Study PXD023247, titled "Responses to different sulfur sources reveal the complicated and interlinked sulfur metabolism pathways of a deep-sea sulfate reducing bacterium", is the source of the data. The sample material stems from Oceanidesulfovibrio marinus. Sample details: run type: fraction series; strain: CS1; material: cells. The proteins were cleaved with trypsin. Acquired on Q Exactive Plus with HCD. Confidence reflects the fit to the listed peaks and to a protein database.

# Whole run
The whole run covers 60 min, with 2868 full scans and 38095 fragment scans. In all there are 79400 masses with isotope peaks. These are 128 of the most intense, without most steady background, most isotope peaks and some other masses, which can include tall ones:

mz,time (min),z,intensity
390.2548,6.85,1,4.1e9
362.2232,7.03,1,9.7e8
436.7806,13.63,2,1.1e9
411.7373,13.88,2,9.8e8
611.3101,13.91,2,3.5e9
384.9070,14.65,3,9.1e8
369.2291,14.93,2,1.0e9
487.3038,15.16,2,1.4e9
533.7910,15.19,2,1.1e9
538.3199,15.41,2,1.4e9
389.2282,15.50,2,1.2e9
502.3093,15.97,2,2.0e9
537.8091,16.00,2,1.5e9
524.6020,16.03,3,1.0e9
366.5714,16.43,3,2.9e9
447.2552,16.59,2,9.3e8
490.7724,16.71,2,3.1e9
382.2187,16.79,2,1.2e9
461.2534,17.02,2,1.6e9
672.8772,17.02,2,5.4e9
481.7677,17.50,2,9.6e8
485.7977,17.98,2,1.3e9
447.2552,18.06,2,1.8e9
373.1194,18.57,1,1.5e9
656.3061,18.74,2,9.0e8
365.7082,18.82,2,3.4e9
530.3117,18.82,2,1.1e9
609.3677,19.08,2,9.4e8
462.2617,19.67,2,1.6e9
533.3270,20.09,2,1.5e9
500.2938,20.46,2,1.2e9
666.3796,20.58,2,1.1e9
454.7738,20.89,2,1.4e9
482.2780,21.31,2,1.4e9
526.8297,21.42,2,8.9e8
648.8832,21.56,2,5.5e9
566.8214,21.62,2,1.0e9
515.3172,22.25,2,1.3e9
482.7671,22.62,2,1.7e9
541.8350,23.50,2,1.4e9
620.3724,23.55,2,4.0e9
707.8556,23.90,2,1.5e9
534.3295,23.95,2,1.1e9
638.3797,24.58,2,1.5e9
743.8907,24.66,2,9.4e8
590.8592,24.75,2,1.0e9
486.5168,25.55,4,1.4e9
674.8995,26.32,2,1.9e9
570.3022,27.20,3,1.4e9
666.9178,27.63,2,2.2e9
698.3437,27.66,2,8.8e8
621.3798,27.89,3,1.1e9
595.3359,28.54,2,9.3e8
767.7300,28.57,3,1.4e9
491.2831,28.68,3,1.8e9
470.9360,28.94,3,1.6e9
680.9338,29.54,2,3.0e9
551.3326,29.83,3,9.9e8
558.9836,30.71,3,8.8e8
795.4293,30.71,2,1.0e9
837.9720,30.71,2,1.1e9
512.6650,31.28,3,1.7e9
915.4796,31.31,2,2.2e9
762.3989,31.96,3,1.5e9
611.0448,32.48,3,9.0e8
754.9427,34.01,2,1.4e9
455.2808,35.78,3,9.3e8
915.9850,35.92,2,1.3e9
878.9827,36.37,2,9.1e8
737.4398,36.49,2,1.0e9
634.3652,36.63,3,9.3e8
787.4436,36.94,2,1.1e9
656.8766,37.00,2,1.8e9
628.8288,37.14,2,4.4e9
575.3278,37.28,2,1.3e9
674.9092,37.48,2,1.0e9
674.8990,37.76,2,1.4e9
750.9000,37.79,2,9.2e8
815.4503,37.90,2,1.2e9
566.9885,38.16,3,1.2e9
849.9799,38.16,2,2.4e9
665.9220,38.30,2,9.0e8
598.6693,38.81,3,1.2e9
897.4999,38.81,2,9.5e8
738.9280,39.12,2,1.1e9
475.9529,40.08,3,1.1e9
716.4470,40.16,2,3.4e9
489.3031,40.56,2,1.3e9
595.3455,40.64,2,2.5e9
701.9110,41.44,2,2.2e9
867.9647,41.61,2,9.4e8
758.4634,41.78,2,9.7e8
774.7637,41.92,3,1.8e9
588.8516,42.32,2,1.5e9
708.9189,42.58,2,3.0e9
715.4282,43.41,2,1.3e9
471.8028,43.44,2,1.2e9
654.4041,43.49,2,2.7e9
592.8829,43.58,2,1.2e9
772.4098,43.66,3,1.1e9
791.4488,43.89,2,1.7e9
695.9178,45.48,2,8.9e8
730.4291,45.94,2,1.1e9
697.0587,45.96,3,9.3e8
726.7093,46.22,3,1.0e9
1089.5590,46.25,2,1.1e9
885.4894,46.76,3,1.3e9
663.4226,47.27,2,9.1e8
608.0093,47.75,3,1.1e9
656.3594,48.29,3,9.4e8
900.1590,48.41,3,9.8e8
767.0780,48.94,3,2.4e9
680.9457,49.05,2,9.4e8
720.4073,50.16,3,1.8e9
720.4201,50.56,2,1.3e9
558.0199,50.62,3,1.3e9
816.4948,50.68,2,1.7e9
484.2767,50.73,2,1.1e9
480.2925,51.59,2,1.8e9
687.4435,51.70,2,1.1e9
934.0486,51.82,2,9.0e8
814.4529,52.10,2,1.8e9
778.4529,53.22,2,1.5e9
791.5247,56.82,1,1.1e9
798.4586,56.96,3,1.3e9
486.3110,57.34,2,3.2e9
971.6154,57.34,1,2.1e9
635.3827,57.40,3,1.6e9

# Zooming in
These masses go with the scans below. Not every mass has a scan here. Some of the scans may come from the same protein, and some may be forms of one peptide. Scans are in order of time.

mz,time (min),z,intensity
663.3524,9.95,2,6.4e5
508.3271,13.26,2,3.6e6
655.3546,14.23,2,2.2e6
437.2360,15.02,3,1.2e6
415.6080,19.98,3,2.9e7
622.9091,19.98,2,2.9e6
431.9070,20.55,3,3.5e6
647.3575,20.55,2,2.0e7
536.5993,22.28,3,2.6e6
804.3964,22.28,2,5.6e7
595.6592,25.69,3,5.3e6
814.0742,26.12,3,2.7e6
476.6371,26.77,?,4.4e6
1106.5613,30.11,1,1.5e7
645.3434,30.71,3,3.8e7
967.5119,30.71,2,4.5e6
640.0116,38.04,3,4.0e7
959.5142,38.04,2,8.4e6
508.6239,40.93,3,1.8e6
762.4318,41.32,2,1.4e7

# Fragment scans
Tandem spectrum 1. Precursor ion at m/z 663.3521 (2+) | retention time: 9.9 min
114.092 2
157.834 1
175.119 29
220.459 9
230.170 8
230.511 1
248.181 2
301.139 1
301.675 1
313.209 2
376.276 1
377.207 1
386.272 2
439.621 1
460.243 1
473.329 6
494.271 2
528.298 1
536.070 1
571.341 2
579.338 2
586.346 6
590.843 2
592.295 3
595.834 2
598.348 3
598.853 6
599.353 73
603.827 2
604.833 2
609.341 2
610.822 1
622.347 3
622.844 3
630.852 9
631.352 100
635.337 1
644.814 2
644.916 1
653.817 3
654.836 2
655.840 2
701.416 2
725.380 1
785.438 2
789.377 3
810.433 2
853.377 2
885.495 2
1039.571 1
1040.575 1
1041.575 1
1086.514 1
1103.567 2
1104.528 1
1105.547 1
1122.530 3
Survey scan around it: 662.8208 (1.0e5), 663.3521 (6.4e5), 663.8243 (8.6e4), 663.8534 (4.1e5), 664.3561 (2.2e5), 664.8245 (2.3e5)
Sequence: [+229.1629]-M[+15.9949]M[+15.9949]TNNPK[+229.1629]
Probability correct: 90%
Ions assigned:
ion	m/z
prec-CH4SO^2	631.35
intact tag	230.17
y2	473.33
b5-CH4SO	789.38
y6-CH4SO	885.50
prec-NH3^2	654.84
y4	701.42
y5-NH3	785.44
b5	853.38
b1	377.21
y1	376.28
b2-CH4SO	460.24

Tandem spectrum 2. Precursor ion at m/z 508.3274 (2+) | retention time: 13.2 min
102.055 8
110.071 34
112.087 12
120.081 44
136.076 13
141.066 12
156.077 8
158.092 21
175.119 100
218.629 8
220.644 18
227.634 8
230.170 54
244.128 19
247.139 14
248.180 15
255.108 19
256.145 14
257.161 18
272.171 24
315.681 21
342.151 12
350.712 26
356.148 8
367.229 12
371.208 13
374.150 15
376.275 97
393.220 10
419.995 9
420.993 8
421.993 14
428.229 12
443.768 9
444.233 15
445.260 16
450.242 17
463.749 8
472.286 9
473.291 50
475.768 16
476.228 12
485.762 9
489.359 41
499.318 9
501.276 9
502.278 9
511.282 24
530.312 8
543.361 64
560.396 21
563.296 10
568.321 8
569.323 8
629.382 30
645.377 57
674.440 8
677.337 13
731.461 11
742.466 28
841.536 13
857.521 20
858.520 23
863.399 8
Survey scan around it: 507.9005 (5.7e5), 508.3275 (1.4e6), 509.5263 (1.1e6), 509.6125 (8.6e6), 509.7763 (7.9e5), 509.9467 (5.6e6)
Sequence: K[+229.1629]DGVLVR
Probability correct: 35%
Ions assigned:
ion	m/z
y1	175.12
y5	543.36
intact tag	230.17
b2	473.29
b4	629.38
b5	742.47
y1-NH3	158.09
y2-NH3	257.16
b6	841.54
imm(R-NH3)	112.09
prec-H2O^2	499.32
b3	530.31

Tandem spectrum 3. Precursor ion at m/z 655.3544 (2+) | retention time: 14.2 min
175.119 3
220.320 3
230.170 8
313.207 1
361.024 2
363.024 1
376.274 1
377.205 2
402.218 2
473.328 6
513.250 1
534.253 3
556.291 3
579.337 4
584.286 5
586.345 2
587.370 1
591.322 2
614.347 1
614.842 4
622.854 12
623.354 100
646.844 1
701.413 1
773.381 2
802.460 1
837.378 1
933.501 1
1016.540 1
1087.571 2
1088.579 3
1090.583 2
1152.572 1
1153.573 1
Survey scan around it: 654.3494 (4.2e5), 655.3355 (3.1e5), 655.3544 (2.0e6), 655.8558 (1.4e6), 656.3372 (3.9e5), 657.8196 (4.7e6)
Against scan 1, the neutral mass is about 16.00 Da lighter. Recurring here: that scan's b1, y1, y2 and y4. Moved by the same mass: that scan's b5 to 837.38.
Sequence: [+229.1629]-M[+15.9949]MTNNPK[+229.1629]
Probability correct: 90%
Ions assigned:
ion	m/z
prec-CH4SO^2	623.35
intact tag	230.17
y2	473.33
b5-CH4SO	773.38
b1	377.21
prec-NH3^2	646.84
y5	802.46
y4	701.41
y3	587.37
b5	837.38
y6	933.50
y1	376.27

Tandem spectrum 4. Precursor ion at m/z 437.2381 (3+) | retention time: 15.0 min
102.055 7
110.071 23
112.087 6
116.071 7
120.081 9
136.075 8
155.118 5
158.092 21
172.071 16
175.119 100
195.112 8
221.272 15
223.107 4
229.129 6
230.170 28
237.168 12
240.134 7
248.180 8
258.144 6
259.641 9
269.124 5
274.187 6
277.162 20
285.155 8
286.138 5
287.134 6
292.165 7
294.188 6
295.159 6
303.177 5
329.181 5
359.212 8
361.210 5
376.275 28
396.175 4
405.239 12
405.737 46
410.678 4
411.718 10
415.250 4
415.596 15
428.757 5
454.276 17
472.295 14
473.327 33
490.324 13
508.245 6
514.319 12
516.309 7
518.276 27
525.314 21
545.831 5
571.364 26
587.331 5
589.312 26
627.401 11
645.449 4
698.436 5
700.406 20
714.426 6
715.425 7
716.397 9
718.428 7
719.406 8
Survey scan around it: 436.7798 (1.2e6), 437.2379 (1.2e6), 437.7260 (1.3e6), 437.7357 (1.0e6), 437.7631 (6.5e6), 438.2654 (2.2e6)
Compared with scan 1, this peptide measures about 16.00 Da lighter. Recurring here: that scan's y1 and y2. Moved by the same mass: that scan's b1 to 361.21.
Sequence: [+229.1629]-MM[+15.9949]TNNPK[+229.1629]
Probability correct: 85%
Ions assigned:
ion	m/z
y2	473.33
intact tag	230.17
y1	376.28
y2^2	237.17
b2	508.25
y3^2	294.19
b1	361.21

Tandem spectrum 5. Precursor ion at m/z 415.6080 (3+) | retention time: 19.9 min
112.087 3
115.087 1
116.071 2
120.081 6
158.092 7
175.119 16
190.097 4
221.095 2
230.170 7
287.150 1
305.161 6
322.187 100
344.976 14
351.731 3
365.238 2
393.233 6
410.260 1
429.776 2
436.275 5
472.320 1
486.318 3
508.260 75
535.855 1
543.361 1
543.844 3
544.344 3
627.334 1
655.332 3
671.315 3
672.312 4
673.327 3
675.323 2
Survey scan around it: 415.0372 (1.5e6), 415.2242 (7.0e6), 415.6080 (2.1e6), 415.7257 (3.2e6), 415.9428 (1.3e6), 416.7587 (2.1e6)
Sequence: [+229.1629]-K[+229.1629]DGVLVR
Probability correct: 90%
Ions assigned:
ion	m/z
y1	175.12
intact tag	230.17
y1-NH3	158.09
b5^2	486.32
b2^2	351.73
imm(R-NH3)	112.09
b4^2	429.78
y5	543.36
b6^2	535.86

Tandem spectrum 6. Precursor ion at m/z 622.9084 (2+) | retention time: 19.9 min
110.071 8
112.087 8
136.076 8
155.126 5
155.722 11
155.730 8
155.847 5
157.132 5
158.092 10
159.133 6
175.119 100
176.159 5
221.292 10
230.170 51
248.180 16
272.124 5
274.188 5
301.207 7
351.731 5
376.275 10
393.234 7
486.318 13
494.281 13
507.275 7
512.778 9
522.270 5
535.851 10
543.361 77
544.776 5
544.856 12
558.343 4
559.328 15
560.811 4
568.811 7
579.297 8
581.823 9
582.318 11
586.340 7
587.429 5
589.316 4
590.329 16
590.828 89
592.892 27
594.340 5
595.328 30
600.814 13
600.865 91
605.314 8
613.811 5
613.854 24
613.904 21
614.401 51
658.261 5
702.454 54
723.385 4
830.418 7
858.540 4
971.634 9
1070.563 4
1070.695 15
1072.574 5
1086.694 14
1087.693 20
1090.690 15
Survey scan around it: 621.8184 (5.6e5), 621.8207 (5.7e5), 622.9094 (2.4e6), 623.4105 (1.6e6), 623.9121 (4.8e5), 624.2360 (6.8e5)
The same neutral mass as scan 5, at another charge and at about the same time. Shared peaks include that scan's b5^2, b6^2, y1 and y5.
Sequence: [+229.1629]-K[+229.1629]DGVLVR
Probability correct: 90%
Ions assigned:
ion	m/z
y1	175.12
y5	543.36
b2	702.45
prec-NH3^2	614.40
intact tag	230.17
prec-H2O^2	613.90
b6	1070.70
b5^2	486.32
b6^2	535.85
y1-NH3	158.09
b5	971.63
imm(R-NH3)	112.09
b1	587.43
y2	274.19
int. DGV	272.12
b4	858.54

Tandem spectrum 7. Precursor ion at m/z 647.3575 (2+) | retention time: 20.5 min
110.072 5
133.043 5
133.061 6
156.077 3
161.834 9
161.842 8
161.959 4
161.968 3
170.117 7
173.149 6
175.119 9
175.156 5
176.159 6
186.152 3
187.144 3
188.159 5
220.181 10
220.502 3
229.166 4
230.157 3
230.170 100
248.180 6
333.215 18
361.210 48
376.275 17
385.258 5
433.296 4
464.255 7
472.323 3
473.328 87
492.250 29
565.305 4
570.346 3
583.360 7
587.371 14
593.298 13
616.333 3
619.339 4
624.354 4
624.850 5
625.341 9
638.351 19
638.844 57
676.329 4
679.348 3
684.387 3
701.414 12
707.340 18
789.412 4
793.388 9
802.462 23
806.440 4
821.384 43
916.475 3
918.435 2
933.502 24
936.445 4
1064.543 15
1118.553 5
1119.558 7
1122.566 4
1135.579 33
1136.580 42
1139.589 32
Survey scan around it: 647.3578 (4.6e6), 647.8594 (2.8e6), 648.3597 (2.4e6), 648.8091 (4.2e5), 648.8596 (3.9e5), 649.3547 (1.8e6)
Compared with scan 4, the neutral mass is about 15.99 Da lighter. Shared peaks include scan 4's b1, y1 and y2. Shifted by that mass: that scan's b2 to 492.25.
Sequence: [+229.1629]-MMTNNPK[+229.1629]
Probability correct: 99%
Ions assigned:
ion	m/z
intact tag	230.17
y2	473.33
prec-NH3^2	638.84
b1	361.21
b5	821.38
b2	492.25
y6	933.50
y5	802.46
prec-H2O^2	638.35
a1	333.22
b4	707.34
y1	376.28
y3	587.37
b3	593.30
y4	701.41
a5	793.39
a2	464.26
a3	565.31
y3-NH3	570.35
y6-NH3	916.48
y4-NH3	684.39
a4	679.35
b6	918.44

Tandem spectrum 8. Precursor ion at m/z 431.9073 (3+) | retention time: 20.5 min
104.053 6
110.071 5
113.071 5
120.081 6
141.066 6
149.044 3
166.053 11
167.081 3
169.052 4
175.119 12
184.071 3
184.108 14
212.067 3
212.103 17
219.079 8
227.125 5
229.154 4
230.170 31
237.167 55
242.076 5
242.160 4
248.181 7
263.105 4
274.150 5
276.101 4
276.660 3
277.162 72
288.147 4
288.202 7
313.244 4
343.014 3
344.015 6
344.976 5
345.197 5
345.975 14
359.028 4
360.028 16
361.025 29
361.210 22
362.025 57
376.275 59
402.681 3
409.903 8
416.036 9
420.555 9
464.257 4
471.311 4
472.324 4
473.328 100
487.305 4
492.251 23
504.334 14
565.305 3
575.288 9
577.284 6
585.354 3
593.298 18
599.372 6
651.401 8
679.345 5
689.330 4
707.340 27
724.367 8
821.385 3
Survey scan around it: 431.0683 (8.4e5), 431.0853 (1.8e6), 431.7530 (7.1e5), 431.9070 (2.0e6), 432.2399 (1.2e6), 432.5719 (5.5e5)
Same neutral mass as scan 7, at another charge and at about the same time. Shared peaks include that scan's b1, b2, b3, b4, b5, y1 and y2.
Sequence: [+229.1629]-MMTNNPK[+229.1629]
Probability correct: 99%
Ions assigned:
ion	m/z
y2	473.33
y1	376.28
y2^2	237.17
intact tag	230.17
b4	707.34
b2	492.25
b1	361.21
b3	593.30
int. NP	212.10
int. NP-CO	184.11
b3-H2O	575.29
imm(M)	104.05
a4	679.35
b4-H2O	689.33
a2	464.26
a3	565.31
b5	821.39

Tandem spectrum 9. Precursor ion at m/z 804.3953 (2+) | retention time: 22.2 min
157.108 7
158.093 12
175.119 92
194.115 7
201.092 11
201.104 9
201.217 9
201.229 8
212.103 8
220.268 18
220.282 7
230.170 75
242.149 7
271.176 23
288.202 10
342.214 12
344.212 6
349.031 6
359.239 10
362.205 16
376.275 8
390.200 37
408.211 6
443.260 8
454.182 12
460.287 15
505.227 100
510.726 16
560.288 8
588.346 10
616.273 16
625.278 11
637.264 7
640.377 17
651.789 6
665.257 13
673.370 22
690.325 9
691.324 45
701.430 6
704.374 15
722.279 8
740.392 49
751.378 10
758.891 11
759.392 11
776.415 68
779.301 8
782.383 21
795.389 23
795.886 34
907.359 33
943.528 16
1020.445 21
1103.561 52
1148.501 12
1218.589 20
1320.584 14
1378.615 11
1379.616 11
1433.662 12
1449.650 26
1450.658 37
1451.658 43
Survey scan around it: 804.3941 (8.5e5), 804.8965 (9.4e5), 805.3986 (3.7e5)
Sequence: [+229.1629]-C[+57.0215]DC[+57.0215]GGQLQTALR
Probability correct: 99%
Ions assigned:
ion	m/z
b2	505.23
y1	175.12
intact tag	230.17
y10	1103.56
b1	390.20
prec-NH3^2	795.89
b6	907.36
y2-NH3	271.18
prec-H2O^2	795.39
b7	1020.45
y11	1218.59
y9	943.53
a1	362.21
y4	460.29
b10	1320.58
b3	665.26
b8	1148.50
y1-NH3	158.09
b11	1433.66
y3-NH3	342.21
y5	588.35
y3	359.24
y2	288.20
b4	722.28
b5	779.30
y4-NH3	443.26
int. QL	242.15
y1-H2O	157.11
a3	637.26
y6	701.43

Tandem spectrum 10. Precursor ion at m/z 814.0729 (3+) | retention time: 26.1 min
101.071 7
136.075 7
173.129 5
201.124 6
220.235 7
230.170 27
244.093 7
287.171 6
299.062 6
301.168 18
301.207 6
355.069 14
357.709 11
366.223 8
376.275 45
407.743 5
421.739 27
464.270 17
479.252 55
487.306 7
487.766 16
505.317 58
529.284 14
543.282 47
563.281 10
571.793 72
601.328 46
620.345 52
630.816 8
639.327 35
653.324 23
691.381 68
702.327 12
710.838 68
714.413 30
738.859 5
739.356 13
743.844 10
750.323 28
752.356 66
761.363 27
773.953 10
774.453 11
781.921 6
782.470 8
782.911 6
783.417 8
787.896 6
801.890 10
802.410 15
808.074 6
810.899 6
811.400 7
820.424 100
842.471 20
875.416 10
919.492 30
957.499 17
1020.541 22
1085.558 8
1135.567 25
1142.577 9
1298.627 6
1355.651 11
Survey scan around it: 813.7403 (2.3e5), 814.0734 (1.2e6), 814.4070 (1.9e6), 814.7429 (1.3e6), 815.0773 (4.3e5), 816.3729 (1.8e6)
Sequence: [+229.1629]-AYHLQDQGYDTVEAN[+0.9840]EK[+229.1629]
Probability correct: 99%
Ions assigned:
ion	m/z
y5	820.42
b8^2	571.79
b10^2	710.84
y4	691.38
b11-H2O^2	752.36
y2	505.32
b6^2	479.25
y3	620.35
b7^2	543.28
b3	601.33
y1	376.28
b4	714.41
y6	919.49
b5^2	421.74
b11^2	761.36
intact tag	230.17
y8	1135.57
b9^2	653.32
y7	1020.54
b5	842.47
b3^2	301.17
b6	957.50
b2	464.27
y5-H2O	802.41
b10-NH3^2	702.33
b4^2	357.71
y10	1355.65
b13^2	875.42
b12-H2O^2	801.89
b8-NH3^2	563.28
b8	1142.58
b7	1085.56
imm(Y)	136.08
int. QD	244.09
b12^2 M+1	811.40
y2-H2O	487.31
imm(Q)	101.07
y9	1298.63
int. TV	201.12
b12^2	810.90
prec-H2O^3	808.07
b1	301.21
int. TV-CO	173.13

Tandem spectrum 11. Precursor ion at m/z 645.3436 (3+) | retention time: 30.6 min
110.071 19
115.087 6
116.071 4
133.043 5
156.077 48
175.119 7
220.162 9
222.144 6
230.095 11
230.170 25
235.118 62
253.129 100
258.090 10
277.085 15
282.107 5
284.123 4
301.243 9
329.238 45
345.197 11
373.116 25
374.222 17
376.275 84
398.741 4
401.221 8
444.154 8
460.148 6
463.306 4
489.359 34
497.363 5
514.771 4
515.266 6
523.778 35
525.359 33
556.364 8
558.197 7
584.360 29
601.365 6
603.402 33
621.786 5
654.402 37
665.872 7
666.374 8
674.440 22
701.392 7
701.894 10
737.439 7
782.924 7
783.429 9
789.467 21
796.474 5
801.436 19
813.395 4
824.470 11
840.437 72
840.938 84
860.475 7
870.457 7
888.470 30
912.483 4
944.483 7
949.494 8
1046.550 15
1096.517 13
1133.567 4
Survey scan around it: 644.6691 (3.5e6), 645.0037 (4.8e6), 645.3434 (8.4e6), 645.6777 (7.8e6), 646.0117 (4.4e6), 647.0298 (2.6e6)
Sequence: [+229.1629]-VPVEM[+15.9949]SPC[+57.0215]DANIK[+229.1629]
Probability correct: 99%
Ions assigned:
ion	m/z
y1	376.28
b1	329.24
b4	654.40
y7^2	523.78
y2	489.36
y3	603.40
b3	525.36
b6	888.47
intact tag	230.17
int. PC[+57.0215]D	373.12
y4	674.44
y5	789.47
b5	801.44
y7	1046.55
b6-CH4SO	824.47
b5-H2O	783.43
a1	301.24
int. PC[+57.0215]DA	444.15
y6	949.49
b6-H2O	870.46
b5-CH4SO	737.44
a6	860.48
int. PC[+57.0215]DAN	558.20
int. SPC[+57.0215]D	460.15
y7-NH3^2	515.27
imm(C(cam))	133.04
a3	497.36
y7-H2O^2	514.77

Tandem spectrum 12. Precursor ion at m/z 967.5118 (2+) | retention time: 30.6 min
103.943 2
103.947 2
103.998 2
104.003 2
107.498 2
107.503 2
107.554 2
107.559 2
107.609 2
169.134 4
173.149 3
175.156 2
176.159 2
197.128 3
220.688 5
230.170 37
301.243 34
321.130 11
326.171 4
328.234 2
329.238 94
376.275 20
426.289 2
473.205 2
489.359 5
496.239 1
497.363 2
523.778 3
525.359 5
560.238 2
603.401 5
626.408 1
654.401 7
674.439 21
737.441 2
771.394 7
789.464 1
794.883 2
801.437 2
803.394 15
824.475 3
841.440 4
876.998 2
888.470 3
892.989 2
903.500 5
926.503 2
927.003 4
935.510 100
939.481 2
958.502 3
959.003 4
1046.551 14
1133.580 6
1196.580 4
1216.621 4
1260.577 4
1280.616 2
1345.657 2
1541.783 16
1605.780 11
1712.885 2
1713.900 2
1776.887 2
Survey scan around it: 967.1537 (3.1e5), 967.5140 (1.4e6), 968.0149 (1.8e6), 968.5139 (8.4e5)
Same neutral mass as scan 11, at another charge and at about the same time. Shared peaks include that scan's b6, y1, y2, y3, y4, y5, y7 and y7^2.
Sequence: [+229.1629]-VPVEM[+15.9949]SPC[+57.0215]DANIK[+229.1629]
Probability correct: 99%
Ions assigned:
ion	m/z
prec-CH4SO^2	935.51
b1	329.24
intact tag	230.17
a1	301.24
y4	674.44
y1	376.28
y12-CH4SO	1541.78
y12^2	803.39
y7	1046.55
y12	1605.78
y12-CH4SO^2	771.39
b4	654.40
y8	1133.58
y3	603.40
b3	525.36
y2	489.36
b9	1260.58
b9-CH4SO	1196.58
int. PVE	326.17
int. PV-CO	169.13
prec-NH3^2	959.00
y9-CH4SO	1216.62
y7^2	523.78
b6	888.47
b6-CH4SO	824.48
prec-H2O^2	958.50
int. PV	197.13
a3	497.36
b5-CH4SO	737.44
int. PVEM[+15.9949]S	560.24
int. PVEM[+15.9949]	473.21
b2	426.29
b5	801.44
y10-CH4SO	1345.66
y12-NH3^2	794.88
y9	1280.62
y5	789.46
a4	626.41

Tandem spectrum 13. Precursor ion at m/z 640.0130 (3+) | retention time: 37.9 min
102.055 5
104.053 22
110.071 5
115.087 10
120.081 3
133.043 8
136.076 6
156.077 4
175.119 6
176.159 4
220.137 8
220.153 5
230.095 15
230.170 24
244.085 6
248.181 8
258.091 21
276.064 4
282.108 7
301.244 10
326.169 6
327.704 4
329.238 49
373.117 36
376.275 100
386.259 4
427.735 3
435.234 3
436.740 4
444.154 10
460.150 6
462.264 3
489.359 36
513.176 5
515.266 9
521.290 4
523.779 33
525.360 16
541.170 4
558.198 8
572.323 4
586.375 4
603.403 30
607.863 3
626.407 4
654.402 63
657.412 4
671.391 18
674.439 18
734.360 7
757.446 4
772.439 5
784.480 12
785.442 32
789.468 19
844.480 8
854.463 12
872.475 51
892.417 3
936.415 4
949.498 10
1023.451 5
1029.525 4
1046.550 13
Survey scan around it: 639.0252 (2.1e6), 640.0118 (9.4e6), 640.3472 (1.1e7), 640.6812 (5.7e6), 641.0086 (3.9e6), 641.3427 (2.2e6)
Against scan 11, the neutral mass is about 15.99 Da lighter. The peaks in common include that scan's y1, y2, y3, y4, y5, y6, y7 and y7^2. Moved by the same mass: that scan's b5 to 785.44, b6 to 872.48.
Sequence: [+229.1629]-VPVEMSPC[+57.0215]DANIK[+229.1629]
Probability correct: 99%
Ions assigned:
ion	m/z
y1	376.28
b4	654.40
b6	872.48
b1	329.24
int. PC[+57.0215]D	373.12
y2	489.36
y7^2	523.78
b5	785.44
y3	603.40
intact tag	230.17
imm(M)	104.05
int. PC[+57.0215]	258.09
y5	789.47
y4	674.44
b3	525.36
int. PC[+57.0215]-CO	230.10
y7	1046.55
b6-H2O	854.46
a1	301.24
int. PC[+57.0215]DA	444.15
y6	949.50
y7-NH3^2	515.27
a6	844.48
imm(C(cam))	133.04
int. PC[+57.0215]DAN	558.20
int. PVE	326.17
int. SPC[+57.0215]D	460.15
y5-NH3	772.44
imm(E)	102.06
int. C[+57.0215]D	276.06
y3-NH3	586.38
a4	626.41
a5	757.45
y4-NH3	657.41
y7-NH3	1029.53
Probably mixed in: [+229.1629]-GEVGVLLSSDGGANPYR (3+), giving y1 175.12, y3 435.23, b4 572.32, b5 671.39, y7 734.36, b6 784.48, y9 936.42, y10 1023.45

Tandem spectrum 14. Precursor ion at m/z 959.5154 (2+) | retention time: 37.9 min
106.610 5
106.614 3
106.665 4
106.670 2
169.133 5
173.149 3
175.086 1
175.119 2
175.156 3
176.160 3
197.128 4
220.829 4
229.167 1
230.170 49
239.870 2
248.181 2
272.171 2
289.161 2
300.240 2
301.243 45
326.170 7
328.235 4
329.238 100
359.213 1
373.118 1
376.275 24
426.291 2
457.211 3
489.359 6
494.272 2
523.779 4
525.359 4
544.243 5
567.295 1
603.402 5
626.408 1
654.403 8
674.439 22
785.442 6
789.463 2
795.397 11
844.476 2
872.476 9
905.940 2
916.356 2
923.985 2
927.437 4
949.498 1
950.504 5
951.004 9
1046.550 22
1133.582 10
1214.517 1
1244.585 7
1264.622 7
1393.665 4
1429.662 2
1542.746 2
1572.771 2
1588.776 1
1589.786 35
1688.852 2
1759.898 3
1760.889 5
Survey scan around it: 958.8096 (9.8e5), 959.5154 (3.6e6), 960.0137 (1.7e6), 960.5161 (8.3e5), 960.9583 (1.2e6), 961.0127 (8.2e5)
Same neutral mass as scan 13, in a different charge state and at about the same time. Shared peaks include that scan's y1, y2, y3, y4, y5, y6, y7 and y7^2.
Sequence: [+229.1629]-VPVEMSPC[+57.0215]DANIK[+229.1629]
Probability correct: 99%
Ions assigned:
ion	m/z
b1	329.24
intact tag	230.17
a1	301.24
y12	1589.79
y1	376.28
y7	1046.55
y4	674.44
y12^2	795.40
y8	1133.58
prec-NH3^2	951.00
b6	872.48
b4	654.40
b9	1244.59
int. PVE	326.17
y9	1264.62
b5	785.44
y2	489.36
y3	603.40
prec-H2O^2	950.50
int. PV-CO	169.13
int. PVEMS	544.24
y7^2	523.78
b3	525.36
int. PV	197.13
y10	1393.67
int. PVEM	457.21
y5	789.46
b12	1542.75
b11	1429.66
b2	426.29
a6	844.48
y12-NH3	1572.77
a4	626.41
int. PC[+57.0215]D	373.12
y8^2	567.30
y6	949.50

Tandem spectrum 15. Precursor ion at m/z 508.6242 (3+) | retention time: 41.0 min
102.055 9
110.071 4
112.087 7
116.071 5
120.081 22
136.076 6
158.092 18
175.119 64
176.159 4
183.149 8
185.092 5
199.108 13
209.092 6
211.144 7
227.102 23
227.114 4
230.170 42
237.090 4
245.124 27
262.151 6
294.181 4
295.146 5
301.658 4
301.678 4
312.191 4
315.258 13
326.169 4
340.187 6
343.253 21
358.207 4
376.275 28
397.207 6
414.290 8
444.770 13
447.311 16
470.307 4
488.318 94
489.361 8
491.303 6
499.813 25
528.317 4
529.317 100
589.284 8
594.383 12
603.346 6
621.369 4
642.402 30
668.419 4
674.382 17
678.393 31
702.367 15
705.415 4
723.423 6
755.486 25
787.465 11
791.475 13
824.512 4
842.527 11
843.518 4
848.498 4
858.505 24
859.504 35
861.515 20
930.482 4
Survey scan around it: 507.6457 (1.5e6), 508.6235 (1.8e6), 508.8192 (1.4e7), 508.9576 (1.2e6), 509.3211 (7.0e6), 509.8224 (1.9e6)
Sequence: [+229.1629]-M[+15.9949]PDLVEFAK[+229.1629]
Probability correct: 90%
Ions assigned:
ion	m/z
intact tag	230.17
y1	376.28
imm(F)	120.08
y2	447.31
b4	702.37
y3	594.38
imm(E)	102.06
b3	589.28
y4	723.42
y4-H2O	705.42
b6	930.48
Probably mixed in: [+229.1629]-LADLLSR (2+), giving y1 175.12, y2 262.15, b2 414.29, y4 488.32, b3 529.32, y5 603.35, b4 642.40, y6 674.38, b5 755.49

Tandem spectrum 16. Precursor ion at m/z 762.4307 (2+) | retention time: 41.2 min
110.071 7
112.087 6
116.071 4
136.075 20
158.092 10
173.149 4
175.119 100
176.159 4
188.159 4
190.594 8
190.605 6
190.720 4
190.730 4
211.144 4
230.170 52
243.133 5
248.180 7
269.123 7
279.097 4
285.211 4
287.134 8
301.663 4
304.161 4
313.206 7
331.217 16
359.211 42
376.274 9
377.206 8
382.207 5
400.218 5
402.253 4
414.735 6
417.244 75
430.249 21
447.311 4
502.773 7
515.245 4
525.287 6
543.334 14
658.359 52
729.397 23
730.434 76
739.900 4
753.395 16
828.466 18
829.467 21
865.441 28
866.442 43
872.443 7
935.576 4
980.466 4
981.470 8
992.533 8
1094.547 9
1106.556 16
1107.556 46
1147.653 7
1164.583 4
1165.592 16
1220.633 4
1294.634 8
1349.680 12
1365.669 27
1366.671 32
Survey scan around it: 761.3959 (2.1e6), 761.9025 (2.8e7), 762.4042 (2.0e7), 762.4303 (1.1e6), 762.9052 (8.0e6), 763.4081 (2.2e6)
Sequence: [+229.1629]-M[+15.9949]PDLVEFAK[+229.1629]
Probability correct: 55%
Ions assigned:
ion	m/z
prec-CH4SO^2	730.43
intact tag	230.17
y1	376.27
b1	377.21
y8	1147.65
b3-CH4SO	525.29
y6	935.58
y2	447.31
Probably mixed in: [+229.1629]-EALDAVYDLER (2+), giving y1 175.12, y2 304.16, y3 417.24, b2 430.25, b3 543.33, b4 658.36, b5 729.40, b6 828.47, y7 865.44, y8 980.47, b8 1106.56, y10 1164.58

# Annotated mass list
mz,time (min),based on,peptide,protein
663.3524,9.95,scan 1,[+229.1629]-M[+15.9949]M[+15.9949]TNNPK[+229.1629],ribBA
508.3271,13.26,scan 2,K[+229.1629]DGVLVR (only a guess),"ribBA, if the peptide is right"
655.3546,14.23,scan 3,[+229.1629]-M[+15.9949]MTNNPK[+229.1629],ribBA
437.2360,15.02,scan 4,[+229.1629]-MM[+15.9949]TNNPK[+229.1629],ribBA
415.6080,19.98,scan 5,[+229.1629]-K[+229.1629]DGVLVR,ribBA
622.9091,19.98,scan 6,[+229.1629]-K[+229.1629]DGVLVR,ribBA
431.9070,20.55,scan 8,[+229.1629]-MMTNNPK[+229.1629],ribBA
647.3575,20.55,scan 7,[+229.1629]-MMTNNPK[+229.1629],ribBA
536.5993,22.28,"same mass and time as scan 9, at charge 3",[+229.1629]-C[+57.0215]DC[+57.0215]GGQLQTALR,ribBA
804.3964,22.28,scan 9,[+229.1629]-C[+57.0215]DC[+57.0215]GGQLQTALR,ribBA
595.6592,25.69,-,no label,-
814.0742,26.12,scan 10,[+229.1629]-AYHLQDQGYDTVEAN[+0.9840]EK[+229.1629],ribBA
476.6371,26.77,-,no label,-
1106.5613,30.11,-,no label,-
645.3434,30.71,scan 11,[+229.1629]-VPVEM[+15.9949]SPC[+57.0215]DANIK[+229.1629],ribBA
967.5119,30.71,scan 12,[+229.1629]-VPVEM[+15.9949]SPC[+57.0215]DANIK[+229.1629],ribBA
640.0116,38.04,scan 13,[+229.1629]-VPVEMSPC[+57.0215]DANIK[+229.1629],ribBA
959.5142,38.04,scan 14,[+229.1629]-VPVEMSPC[+57.0215]DANIK[+229.1629],ribBA
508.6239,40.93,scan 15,[+229.1629]-M[+15.9949]PDLVEFAK[+229.1629],ribBA
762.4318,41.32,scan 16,[+229.1629]-M[+15.9949]PDLVEFAK[+229.1629] (uncertain),"ribBA, if the peptide is right"

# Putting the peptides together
- Scans 1, 3, 4, 5, 6, 7, 8, 9, 10, 11, 12, 13, 14 and 15: 6 peptides of Riboflavin biosynthesis protein RibBA (ribBA, A0A6M4X8P4). These scans cover residues 134-140, 175-183, 269-280, 308-324, 351-357 and 373-385 of its 413 residues. Scans 2 and 16 may belong here too.